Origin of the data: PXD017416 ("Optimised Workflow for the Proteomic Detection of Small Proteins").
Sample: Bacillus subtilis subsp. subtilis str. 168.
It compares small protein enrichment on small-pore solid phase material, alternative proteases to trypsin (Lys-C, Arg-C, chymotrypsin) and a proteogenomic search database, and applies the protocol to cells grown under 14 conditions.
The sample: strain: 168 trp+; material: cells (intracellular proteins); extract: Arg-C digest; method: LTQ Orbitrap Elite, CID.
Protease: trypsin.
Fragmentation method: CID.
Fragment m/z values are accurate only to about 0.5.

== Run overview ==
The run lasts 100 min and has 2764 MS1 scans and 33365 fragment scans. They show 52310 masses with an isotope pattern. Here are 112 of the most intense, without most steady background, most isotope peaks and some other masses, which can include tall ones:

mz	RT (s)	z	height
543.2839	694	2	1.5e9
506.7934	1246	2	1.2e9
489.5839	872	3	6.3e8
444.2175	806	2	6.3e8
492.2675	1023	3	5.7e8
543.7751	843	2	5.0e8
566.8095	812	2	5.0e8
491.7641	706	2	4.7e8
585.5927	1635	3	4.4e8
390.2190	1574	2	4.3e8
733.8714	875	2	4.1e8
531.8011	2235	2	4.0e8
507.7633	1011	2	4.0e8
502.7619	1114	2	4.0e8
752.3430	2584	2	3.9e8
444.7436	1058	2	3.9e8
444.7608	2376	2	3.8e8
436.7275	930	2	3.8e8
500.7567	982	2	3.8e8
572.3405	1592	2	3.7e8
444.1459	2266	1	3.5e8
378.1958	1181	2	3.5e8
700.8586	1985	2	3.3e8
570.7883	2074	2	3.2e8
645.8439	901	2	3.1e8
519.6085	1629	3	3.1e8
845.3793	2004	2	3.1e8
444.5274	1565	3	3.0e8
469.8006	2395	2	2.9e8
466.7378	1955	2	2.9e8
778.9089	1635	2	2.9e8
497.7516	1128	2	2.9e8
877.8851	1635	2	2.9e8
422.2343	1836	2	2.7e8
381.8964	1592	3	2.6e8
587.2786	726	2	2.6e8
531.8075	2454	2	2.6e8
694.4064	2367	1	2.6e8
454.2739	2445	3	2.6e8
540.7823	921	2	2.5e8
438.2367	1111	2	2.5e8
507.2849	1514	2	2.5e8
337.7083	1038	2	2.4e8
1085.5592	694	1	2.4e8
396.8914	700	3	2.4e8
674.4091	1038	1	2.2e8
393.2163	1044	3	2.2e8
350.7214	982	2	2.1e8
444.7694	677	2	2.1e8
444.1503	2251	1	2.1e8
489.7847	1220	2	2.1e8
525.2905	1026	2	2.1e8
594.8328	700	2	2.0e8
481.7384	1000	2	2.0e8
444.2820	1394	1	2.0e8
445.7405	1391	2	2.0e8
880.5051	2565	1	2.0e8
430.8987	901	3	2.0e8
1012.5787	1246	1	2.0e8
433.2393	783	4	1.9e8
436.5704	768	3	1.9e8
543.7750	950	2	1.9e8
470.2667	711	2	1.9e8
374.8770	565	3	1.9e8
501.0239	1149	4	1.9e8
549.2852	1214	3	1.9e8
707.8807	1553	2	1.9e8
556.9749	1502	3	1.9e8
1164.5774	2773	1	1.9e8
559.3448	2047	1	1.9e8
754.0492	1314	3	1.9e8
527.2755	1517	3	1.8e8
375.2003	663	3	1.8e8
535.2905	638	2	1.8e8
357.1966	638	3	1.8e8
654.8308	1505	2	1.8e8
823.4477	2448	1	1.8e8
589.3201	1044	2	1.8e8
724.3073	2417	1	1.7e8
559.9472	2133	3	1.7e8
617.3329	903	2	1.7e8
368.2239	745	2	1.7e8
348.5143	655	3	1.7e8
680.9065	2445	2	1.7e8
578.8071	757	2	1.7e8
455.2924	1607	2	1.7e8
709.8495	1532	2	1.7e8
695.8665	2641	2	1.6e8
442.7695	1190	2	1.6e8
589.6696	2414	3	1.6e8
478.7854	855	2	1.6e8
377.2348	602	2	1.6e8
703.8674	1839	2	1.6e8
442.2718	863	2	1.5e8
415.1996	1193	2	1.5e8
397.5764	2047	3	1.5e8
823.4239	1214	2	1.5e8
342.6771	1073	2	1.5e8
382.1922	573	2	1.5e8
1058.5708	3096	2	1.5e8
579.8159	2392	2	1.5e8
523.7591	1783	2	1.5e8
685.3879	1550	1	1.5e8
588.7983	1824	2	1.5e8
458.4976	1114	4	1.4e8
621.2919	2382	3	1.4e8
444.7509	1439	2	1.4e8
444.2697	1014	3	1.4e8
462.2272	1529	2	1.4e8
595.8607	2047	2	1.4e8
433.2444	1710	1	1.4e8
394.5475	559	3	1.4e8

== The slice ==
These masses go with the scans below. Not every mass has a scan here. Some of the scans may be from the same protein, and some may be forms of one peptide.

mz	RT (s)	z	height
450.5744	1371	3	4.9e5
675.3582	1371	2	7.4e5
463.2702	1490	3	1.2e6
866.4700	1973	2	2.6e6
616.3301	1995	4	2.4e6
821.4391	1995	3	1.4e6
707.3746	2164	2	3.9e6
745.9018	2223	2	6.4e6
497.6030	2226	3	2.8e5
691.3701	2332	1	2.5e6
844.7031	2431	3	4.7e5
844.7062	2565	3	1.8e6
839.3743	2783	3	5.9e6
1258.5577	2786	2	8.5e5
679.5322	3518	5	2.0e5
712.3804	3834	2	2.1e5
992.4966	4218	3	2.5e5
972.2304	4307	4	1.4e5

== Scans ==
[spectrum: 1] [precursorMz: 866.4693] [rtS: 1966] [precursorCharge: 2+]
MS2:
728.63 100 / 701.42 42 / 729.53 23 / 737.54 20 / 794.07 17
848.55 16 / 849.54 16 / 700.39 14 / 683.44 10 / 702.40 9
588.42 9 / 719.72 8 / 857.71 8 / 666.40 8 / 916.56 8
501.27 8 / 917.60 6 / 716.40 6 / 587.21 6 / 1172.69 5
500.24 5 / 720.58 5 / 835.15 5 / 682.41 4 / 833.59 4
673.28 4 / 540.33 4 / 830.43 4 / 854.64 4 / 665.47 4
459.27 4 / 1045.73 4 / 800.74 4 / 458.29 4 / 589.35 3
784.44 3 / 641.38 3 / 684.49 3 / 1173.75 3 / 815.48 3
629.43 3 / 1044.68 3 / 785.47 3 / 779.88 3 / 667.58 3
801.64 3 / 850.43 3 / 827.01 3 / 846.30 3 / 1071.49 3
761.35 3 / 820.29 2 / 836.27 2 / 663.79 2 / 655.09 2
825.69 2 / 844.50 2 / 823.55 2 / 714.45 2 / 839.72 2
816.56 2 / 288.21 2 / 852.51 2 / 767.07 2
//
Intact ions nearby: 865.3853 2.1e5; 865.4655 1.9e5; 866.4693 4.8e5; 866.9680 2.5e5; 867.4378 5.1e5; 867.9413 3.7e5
Likeliest peptide: FEPGEQKTVSLVEIR (confidence 0.99)
From: Urease subunit beta (ureB, P71035)
Fragment annotation:
- y13²⁺, 728.63
- prec-H2O²⁺, 857.71
- y8, 916.56
- y6, 716.40
- y10, 1172.69
- y10 isotope, 1173.75
- y7, 815.48
- y5, 629.43
- y9, 1044.68
- y2, 288.21

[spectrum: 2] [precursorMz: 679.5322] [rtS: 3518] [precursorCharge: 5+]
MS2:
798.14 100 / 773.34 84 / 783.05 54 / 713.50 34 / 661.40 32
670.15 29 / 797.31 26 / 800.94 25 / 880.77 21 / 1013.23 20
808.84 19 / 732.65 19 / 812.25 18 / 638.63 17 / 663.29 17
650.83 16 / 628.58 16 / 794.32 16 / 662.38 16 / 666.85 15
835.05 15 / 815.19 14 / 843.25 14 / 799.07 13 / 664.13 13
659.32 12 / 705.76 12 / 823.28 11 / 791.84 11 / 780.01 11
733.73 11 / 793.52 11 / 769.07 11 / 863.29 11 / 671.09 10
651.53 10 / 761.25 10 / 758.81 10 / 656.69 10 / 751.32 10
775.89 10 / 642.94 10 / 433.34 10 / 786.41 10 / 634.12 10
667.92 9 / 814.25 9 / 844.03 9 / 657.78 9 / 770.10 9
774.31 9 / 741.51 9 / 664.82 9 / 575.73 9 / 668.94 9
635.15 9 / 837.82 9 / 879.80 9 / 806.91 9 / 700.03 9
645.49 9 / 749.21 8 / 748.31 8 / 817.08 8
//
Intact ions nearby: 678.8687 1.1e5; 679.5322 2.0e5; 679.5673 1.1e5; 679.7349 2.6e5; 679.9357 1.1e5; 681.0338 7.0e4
Likeliest peptide: no confident match

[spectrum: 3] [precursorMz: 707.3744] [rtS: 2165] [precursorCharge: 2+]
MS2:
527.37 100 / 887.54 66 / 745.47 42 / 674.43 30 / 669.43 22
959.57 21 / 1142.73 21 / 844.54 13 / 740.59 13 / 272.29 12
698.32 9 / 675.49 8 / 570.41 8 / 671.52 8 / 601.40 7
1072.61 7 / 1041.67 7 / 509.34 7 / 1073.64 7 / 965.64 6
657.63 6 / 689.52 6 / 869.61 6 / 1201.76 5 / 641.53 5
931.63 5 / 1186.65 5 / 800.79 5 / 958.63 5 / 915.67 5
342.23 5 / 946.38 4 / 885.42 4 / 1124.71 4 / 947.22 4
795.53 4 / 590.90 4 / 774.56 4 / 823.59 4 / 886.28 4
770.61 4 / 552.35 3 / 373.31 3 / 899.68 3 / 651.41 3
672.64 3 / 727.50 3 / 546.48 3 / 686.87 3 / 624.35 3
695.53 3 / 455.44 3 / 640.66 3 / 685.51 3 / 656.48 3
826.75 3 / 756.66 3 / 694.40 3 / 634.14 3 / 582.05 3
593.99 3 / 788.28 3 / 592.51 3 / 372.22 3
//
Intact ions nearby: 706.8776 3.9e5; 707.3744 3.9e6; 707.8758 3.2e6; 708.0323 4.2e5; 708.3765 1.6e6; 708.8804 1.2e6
Likeliest peptide: VLELDVAM[Oxidation]PGTPR (confidence 0.99)
From: Organic hydroperoxide resistance protein OhrA (ohrA, O34762)
Fragment annotation:
- y5, 527.37
- b8, 887.54
- y7, 745.47
- y6, 674.43
- b6, 669.43
- y9, 959.57
- b11, 1142.73
- y8, 844.54
- b7, 740.59
- y2, 272.29
- prec-H2O²⁺, 698.32
- y6 isotope, 675.49
- b5, 570.41
- y11²⁺, 601.40
- y10, 1072.61
- b10, 1041.67
- y5-H2O, 509.34
- b8-H2O, 869.61
- y11, 1201.76
- a6, 641.53
- b3, 342.23
- b11-H2O, 1124.71
- b5-H2O, 552.35
- y3, 373.31
- b6-H2O, 651.41
- y7-H2O, 727.50
- b4, 455.44
- y6-H2O, 656.48

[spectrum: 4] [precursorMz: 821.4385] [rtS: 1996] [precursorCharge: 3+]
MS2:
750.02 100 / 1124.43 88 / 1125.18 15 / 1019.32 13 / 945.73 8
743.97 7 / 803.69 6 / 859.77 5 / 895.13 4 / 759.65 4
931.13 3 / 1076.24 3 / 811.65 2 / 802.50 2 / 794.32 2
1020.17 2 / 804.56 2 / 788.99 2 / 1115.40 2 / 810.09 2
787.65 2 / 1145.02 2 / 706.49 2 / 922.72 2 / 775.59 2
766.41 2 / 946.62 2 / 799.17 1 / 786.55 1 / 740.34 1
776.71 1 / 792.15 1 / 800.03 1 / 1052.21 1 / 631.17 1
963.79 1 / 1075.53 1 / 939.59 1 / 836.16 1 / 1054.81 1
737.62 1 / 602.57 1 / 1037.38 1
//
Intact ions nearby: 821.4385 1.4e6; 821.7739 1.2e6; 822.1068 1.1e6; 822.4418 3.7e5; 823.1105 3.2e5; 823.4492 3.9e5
Likeliest peptide: SQPLFTATVSAVGGREGKVISSDR (confidence 0.90)
From: Organic hydroperoxide resistance protein OhrA (ohrA, O34762)
Fragment annotation:
- y22³⁺, 750.02
- y22²⁺, 1124.43
- y20²⁺, 1019.32
- y19²⁺, 945.73
- y17²⁺, 859.77
- y18²⁺, 895.13
- y15²⁺, 759.65

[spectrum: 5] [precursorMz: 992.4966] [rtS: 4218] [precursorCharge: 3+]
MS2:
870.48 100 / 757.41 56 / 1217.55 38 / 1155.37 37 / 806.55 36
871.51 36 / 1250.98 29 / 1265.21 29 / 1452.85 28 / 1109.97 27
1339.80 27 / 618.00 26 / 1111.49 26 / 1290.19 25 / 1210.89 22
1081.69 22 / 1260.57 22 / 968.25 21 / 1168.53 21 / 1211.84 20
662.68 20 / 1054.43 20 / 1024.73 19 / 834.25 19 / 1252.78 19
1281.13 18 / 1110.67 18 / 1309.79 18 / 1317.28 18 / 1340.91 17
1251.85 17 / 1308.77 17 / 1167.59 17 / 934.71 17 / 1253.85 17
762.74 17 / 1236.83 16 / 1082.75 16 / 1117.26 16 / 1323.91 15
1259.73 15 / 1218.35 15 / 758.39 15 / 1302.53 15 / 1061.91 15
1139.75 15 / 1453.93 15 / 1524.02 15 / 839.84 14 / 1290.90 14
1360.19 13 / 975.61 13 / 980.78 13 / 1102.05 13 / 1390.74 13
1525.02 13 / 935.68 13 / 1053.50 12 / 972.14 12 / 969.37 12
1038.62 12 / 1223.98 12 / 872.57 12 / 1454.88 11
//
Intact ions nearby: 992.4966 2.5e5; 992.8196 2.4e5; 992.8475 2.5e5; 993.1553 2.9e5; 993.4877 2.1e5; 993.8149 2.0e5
Likeliest peptide: unknown

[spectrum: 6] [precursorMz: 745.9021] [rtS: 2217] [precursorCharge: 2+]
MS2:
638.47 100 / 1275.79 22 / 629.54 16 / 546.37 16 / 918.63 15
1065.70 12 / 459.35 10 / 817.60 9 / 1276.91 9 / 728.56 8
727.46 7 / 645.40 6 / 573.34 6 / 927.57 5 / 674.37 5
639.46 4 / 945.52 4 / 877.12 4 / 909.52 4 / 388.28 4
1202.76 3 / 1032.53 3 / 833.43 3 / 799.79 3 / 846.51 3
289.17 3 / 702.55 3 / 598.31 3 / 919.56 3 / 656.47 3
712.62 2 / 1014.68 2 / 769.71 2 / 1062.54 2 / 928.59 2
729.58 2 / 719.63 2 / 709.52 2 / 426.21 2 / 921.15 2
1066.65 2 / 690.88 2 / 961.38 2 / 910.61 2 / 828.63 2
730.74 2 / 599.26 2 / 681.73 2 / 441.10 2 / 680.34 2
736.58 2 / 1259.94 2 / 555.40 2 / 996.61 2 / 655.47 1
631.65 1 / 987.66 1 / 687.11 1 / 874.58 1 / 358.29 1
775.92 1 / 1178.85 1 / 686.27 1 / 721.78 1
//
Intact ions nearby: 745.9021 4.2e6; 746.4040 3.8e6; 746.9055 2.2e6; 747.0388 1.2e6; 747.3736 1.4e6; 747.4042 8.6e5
Likeliest peptide: SQPLFTATVSAVGGR (confidence 0.99)
From: Organic hydroperoxide resistance protein OhrA (ohrA, O34762)
Fragment annotation:
- y13²⁺, 638.47
- y13, 1275.79
- y13-H2O²⁺, 629.54
- y6, 546.37
- y10, 918.63
- y11, 1065.70
- y5, 459.35
- y9, 817.60
- y13 isotope, 1276.91
- b7-H2O, 727.46
- y7, 645.40
- b5, 573.34
- b9-H2O, 927.57
- b6, 674.37
- b9, 945.52
- y4, 388.28
- b12, 1202.76
- b10, 1032.53
- b8, 846.51
- y3, 289.17
- y14²⁺, 702.55
- y10 isotope, 919.56
- b6-H2O, 656.47
- b10-H2O, 1014.68
- y11 isotope, 1066.65

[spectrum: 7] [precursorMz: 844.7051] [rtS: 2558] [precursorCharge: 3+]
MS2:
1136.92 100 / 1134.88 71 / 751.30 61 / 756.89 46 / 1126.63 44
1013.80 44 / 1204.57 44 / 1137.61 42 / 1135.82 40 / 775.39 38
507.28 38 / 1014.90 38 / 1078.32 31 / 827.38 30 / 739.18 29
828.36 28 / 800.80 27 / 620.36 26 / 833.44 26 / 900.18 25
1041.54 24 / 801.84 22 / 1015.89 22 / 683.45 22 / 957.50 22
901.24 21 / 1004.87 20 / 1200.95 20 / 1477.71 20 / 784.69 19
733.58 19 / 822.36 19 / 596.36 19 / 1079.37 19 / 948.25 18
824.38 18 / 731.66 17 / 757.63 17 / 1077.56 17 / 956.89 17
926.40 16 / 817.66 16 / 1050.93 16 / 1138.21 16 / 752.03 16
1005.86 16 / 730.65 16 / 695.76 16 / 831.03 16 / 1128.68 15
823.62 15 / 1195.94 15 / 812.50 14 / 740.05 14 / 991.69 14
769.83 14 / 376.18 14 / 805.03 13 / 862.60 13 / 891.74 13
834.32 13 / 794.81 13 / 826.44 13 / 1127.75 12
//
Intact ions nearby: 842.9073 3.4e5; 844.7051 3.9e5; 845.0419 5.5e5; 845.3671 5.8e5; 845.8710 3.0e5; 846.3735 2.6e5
Likeliest peptide: LM[Oxidation]DGATEVKC[Carbamidomethyl]SEFGEELIKNMD (confidence 0.99)
From: Isocitrate dehydrogenase [NADP] (icd, P39126)
Fragment annotation:
- y20²⁺, 1136.92
- b20²⁺, 1134.88
- b20³⁺, 756.89
- b18²⁺, 1013.80
- y4, 507.28
- y5, 620.36
- b8, 833.44
- y15²⁺, 900.18
- y6, 733.58
- b19²⁺, 1077.56
- b17²⁺, 956.89
- y18²⁺, 1050.93
- y8, 991.69
- b3, 376.18
- y7, 862.60
- b8 isotope, 834.32

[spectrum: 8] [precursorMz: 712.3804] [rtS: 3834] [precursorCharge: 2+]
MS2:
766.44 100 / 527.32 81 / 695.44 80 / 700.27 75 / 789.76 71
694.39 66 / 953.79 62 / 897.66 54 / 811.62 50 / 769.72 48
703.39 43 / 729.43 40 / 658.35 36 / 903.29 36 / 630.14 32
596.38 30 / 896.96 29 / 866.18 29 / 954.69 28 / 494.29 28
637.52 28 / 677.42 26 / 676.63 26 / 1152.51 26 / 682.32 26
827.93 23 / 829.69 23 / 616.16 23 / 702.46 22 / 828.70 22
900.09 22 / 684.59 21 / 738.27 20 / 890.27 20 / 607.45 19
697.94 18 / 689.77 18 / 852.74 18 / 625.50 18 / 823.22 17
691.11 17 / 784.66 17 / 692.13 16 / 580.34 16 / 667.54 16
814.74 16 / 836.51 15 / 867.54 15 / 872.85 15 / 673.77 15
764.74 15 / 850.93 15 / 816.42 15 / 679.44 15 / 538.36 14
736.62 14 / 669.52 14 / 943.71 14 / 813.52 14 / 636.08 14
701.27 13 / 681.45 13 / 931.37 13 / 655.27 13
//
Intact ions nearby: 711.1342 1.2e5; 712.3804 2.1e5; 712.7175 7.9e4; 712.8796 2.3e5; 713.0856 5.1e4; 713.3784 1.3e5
Likeliest peptide: [Delta:H(2)C(2)]-VLELDVAMPGTPR (confidence 0.80)
From: Organic hydroperoxide resistance protein OhrA (ohrA, O34762), if the peptide is right
Fragment annotation:
- b7, 766.44
- y5, 527.32
- b6, 695.44
- prec-H2O²⁺, 703.39
- y7, 729.43
- y6, 658.35
- b5, 596.38
- b6-H2O, 677.42

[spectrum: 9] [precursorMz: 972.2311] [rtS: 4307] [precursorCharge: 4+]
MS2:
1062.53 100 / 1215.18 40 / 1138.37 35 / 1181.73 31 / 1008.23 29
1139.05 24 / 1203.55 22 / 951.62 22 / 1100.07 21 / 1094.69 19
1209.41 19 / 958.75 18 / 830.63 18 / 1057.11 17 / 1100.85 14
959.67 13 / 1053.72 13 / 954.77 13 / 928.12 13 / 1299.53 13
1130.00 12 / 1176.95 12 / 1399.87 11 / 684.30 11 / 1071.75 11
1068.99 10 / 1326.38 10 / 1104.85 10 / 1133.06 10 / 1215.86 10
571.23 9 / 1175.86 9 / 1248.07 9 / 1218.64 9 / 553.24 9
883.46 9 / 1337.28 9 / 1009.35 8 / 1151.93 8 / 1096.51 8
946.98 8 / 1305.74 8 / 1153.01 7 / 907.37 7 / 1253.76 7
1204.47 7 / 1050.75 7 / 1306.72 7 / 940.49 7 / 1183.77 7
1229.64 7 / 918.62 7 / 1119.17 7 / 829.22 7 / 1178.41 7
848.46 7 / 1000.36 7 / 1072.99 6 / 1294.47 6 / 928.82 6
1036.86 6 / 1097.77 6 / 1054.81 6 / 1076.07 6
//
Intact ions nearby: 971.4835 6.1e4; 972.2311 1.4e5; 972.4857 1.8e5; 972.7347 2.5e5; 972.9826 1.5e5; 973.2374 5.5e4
Likeliest peptide: ENTEDIYAGIEYAKGSEEVQKLISFLQNELNVNK (confidence 0.99)
From: Isocitrate dehydrogenase [NADP] (icd, P39126)
Fragment annotation:
- y28³⁺, 1062.53
- y32³⁺, 1215.18
- y30³⁺ or b30³⁺, 1138.37
- y31³⁺, 1181.73
- y27³⁺, 1008.23
- y8, 958.75
- y7, 830.63
- y8 isotope, 959.67
- y9-H2O, 1053.72
- y9, 1071.75
- y10 or b11-NH3, 1218.64
- y11, 1305.74
- y11 isotope, 1306.72
- b8-H2O, 918.62
- b21²⁺, 1178.41
- b7-NH3, 848.46
- y9-H2O isotope, 1054.81

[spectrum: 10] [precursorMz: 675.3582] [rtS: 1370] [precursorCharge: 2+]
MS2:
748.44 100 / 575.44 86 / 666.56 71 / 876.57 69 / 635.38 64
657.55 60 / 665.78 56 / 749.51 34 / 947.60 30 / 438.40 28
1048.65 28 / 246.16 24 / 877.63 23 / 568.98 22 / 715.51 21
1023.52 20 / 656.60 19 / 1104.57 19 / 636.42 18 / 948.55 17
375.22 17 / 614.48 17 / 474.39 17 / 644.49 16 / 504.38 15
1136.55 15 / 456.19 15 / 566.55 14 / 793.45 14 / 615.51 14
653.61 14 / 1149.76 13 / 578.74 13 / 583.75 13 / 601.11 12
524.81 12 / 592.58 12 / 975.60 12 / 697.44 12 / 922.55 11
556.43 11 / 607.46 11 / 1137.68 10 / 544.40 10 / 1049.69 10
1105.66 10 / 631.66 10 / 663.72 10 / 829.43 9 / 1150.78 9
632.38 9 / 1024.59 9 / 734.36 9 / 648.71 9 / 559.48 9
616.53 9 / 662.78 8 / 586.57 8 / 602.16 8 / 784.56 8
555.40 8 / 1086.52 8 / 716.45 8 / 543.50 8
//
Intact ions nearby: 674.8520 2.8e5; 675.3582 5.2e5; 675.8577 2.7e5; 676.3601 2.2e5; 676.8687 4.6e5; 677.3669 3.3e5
Likeliest peptide: SLTTAKIMEEAR (confidence 0.99)
From: scyllo-inositol 2-dehydrogenase (NADP(+)) IolU (iolU, O05265)
Fragment annotation:
- y6, 748.44
- y10²⁺, 575.44
- prec-H2O²⁺, 666.56
- y7, 876.57
- y5, 635.38
- y6 isotope, 749.51
- y8, 947.60
- y9, 1048.65
- y2, 246.16
- y7 isotope, 877.63
- b7, 715.51
- b10, 1104.57
- y5 isotope, 636.42
- y8 isotope, 948.55
- y3 or a4, 375.22
- b5, 474.39
- y4, 504.38
- y10, 1149.76
- y9²⁺, 524.81
- b9, 975.60
- b7-H2O, 697.44
- y9 isotope, 1049.69
- b10 isotope, 1105.66
- y10 isotope, 1150.78
- b10-H2O, 1086.52
- b7 isotope, 716.45

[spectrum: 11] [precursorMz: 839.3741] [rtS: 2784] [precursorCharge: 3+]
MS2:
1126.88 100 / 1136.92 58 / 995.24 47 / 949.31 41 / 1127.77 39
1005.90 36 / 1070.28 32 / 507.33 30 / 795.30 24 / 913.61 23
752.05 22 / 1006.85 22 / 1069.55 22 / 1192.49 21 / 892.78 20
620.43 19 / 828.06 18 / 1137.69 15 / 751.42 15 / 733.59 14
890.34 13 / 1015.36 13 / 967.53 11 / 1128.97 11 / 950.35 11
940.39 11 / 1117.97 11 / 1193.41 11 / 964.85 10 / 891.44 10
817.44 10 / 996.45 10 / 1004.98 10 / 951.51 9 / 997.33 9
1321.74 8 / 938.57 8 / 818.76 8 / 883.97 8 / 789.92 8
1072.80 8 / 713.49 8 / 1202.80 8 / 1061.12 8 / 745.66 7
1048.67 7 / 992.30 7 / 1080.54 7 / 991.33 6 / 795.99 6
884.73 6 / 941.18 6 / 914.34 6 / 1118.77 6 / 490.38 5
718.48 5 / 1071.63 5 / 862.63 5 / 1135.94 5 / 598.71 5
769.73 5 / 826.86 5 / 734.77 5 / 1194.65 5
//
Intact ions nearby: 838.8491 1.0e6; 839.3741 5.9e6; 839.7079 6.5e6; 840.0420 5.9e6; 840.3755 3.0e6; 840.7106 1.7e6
Relative to scan 7, the neutral mass is about 15.99 Da lighter. Shared peaks include scan 7's y4, y5, y6, y7 and y20²⁺. Shifted by that mass, divided by the ion's charge: that scan's b8 to 817.44, b17²⁺ to 949.31, b18²⁺ to 1005.90, b19²⁺ to 1069.55, b20²⁺ to 1126.88.
Likeliest peptide: LMDGATEVKC[Carbamidomethyl]SEFGEELIKNMD (confidence 0.99)
From: Isocitrate dehydrogenase [NADP] (icd, P39126)
Fragment annotation:
- b20²⁺, 1126.88
- y20²⁺, 1136.92
- b17²⁺, 949.31
- b18²⁺, 1005.90
- y4, 507.33
- b21³⁺, 795.30
- b19²⁺, 1069.55
- b11 or b21²⁺, 1192.49
- b16²⁺, 892.78
- y5, 620.43
- b15²⁺, 828.06
- y6, 733.59
- y17²⁺, 1015.36
- y16²⁺, 964.85
- b8, 817.44
- b12, 1321.74
- y9, 1048.67
- y4-NH3, 490.38
- b7, 718.48
- y7, 862.63
- y6 isotope, 734.77

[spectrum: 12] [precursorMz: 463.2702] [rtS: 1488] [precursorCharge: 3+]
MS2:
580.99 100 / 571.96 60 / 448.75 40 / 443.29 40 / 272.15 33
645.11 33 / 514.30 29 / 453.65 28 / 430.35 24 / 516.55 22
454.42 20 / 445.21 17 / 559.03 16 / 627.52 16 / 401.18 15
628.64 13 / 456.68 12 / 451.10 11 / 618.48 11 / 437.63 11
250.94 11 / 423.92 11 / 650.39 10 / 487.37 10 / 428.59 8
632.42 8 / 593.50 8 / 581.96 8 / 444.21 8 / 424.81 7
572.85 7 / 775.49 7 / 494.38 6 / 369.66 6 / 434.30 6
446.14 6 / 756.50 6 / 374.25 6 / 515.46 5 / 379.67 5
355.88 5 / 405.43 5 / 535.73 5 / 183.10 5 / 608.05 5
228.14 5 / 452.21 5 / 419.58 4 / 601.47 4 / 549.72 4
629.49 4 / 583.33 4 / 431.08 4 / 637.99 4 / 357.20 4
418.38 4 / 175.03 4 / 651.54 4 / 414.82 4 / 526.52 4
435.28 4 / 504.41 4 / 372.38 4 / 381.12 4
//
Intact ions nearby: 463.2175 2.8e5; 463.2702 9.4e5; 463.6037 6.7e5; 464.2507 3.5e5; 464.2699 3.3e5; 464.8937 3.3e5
Likeliest peptide: VKEFKEILEPR (confidence 0.99)
From: dITP/XTP pyrophosphatase (ysnA, P94558)
Fragment annotation:
- y9²⁺, 580.99
- y9-H2O²⁺, 571.96
- y2, 272.15
- y10²⁺, 645.11
- y4, 514.30
- y10³⁺, 430.35
- y8²⁺, 516.55
- b9²⁺, 559.03
- y5, 627.52
- y3, 401.18
- b7²⁺, 437.63
- b5, 632.42
- b8²⁺, 494.38
- y6, 756.50
- y4 isotope, 515.46
- b2, 228.14
- b3, 357.20
- y1, 175.03
- b4, 504.41

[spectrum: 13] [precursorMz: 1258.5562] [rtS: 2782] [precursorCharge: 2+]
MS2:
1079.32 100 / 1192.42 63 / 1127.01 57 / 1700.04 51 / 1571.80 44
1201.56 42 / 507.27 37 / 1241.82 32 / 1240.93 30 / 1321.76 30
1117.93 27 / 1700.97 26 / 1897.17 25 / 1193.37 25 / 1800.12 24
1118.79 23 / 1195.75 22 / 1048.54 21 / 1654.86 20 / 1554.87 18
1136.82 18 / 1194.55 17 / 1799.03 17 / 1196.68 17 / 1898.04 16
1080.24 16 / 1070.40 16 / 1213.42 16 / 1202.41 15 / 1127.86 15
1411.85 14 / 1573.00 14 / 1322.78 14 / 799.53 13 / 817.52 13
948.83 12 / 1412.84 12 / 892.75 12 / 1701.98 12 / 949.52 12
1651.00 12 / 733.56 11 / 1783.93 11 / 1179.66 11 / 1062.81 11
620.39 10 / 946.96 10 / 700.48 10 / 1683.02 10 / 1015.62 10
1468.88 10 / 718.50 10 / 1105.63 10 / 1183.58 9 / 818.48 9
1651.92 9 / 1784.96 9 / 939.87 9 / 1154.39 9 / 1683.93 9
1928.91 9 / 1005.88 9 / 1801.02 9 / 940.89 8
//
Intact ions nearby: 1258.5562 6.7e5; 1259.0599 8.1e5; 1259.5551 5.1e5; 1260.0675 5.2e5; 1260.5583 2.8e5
The same neutral mass as scan 11, at another charge and at about the same time. Recurring here: that scan's b12, b16²⁺, b20²⁺, y4, y5, y6, y9 and y20²⁺.
Likeliest peptide: LMDGATEVKC[Carbamidomethyl]SEFGEELIKNMD (confidence 0.99)
From: Isocitrate dehydrogenase [NADP] (icd, P39126)
Fragment annotation:
- y19²⁺, 1079.32
- b21²⁺ or b11, 1192.42
- b20²⁺, 1127.01
- y14, 1700.04
- y13, 1571.80
- y4, 507.27
- b12, 1321.76
- y14 isotope, 1700.97
- b17, 1897.17
- y10, 1195.75
- y9, 1048.54
- b15, 1654.86
- y13-NH3, 1554.87
- y20²⁺, 1136.82
- y15, 1799.03
- y10 isotope, 1196.68
- b17 isotope, 1898.04
- y12, 1411.85
- b12 isotope, 1322.78
- b8-H2O, 799.53
- b8, 817.52
- y12 isotope, 1412.84
- b16²⁺, 892.75
- y6, 733.56
- b16, 1783.93
- y5, 620.39
- b7-H2O, 700.48
- b13, 1468.88
- b7, 718.50
- b10, 1105.63
- b16 isotope, 1784.96

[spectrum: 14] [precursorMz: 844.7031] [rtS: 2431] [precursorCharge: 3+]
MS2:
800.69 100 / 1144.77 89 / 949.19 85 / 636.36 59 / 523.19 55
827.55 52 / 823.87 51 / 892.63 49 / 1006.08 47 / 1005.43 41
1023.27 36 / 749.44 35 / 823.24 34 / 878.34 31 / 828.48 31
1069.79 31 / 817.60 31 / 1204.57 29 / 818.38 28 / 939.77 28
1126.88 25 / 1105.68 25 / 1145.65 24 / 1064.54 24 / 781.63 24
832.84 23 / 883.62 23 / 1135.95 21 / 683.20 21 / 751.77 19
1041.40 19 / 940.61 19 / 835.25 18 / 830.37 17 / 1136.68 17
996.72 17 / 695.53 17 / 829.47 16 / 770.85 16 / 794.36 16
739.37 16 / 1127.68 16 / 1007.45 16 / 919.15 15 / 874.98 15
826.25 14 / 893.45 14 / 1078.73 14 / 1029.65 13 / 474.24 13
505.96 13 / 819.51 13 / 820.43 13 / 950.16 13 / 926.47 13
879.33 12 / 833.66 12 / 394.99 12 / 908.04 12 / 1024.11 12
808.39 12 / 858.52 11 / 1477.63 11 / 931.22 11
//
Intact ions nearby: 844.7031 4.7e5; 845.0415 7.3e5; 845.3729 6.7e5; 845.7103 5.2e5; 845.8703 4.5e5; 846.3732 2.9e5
Against scan 11, this peptide measures about 15.99 Da heavier. Recurring here: that scan's b8, b16²⁺, b17²⁺, b18²⁺, b19²⁺ and b20²⁺. Shifted by that mass, divided by the ion's charge: that scan's b21³⁺ to 800.69, y4 to 523.19, y5 to 636.36, y6 to 749.44, y7 to 878.34.
Likeliest peptide: LMDGATEVKC[Carbamidomethyl]SEFGEELIKNM[Oxidation]D (confidence 0.99)
From: Isocitrate dehydrogenase [NADP] (icd, P39126)
Fragment annotation:
- b21³⁺, 800.69
- y20²⁺, 1144.77
- b17²⁺, 949.19
- y5, 636.36
- y4, 523.19
- b16²⁺, 892.63
- b18²⁺, 1005.43
- y17²⁺, 1023.27
- y6, 749.44
- y7, 878.34
- b19²⁺, 1069.79
- b8, 817.60
- b20²⁺, 1126.88
- b10, 1105.68
- y9, 1064.54
- b16-H2O²⁺, 883.62
- b18-H2O²⁺, 996.72
- y13²⁺, 794.36
- y8, 1007.45
- y7 isotope, 879.33
- y3, 394.99
- y15²⁺, 908.04
- y14²⁺, 858.52

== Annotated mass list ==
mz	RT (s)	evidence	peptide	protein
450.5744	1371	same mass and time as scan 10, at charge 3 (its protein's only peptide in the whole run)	SLTTAKIMEEAR	iolU (rests on one peptide)
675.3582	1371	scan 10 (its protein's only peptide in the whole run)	SLTTAKIMEEAR	iolU (rests on one peptide)
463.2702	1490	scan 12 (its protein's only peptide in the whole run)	VKEFKEILEPR	ysnA (rests on one peptide)
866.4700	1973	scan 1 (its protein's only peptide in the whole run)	FEPGEQKTVSLVEIR	ureB (rests on one peptide)
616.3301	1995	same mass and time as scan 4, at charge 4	SQPLFTATVSAVGGREGKVISSDR	ohrA
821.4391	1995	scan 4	SQPLFTATVSAVGGREGKVISSDR	ohrA
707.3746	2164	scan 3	VLELDVAM[Oxidation]PGTPR	ohrA
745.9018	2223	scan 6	SQPLFTATVSAVGGR	ohrA
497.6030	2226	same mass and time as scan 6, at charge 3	SQPLFTATVSAVGGR	ohrA
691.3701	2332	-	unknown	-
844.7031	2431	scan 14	LMDGATEVKC[Carbamidomethyl]SEFGEELIKNM[Oxidation]D	icd
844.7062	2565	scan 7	LM[Oxidation]DGATEVKC[Carbamidomethyl]SEFGEELIKNMD	icd
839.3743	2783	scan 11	LMDGATEVKC[Carbamidomethyl]SEFGEELIKNMD	icd
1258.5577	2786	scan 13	LMDGATEVKC[Carbamidomethyl]SEFGEELIKNMD	icd
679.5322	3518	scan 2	unknown	-
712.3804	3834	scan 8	[Delta:H(2)C(2)]-VLELDVAMPGTPR (uncertain)	ohrA, if the peptide is right
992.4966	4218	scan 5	unknown	-
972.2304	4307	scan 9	ENTEDIYAGIEYAKGSEEVQKLISFLQNELNVNK	icd

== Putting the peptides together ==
- Scans 3, 4 and 6: 3 peptides of Organic hydroperoxide resistance protein OhrA (ohrA, O34762). These scans cover residues 2-38 of its 141 residues. Scan 8 may belong here too.
- Scans 7, 9, 11, 13 and 14: 2 peptides of Isocitrate dehydrogenase [NADP] (icd, P39126). These scans cover residues 145-178 and 402-423 of its 423 residues.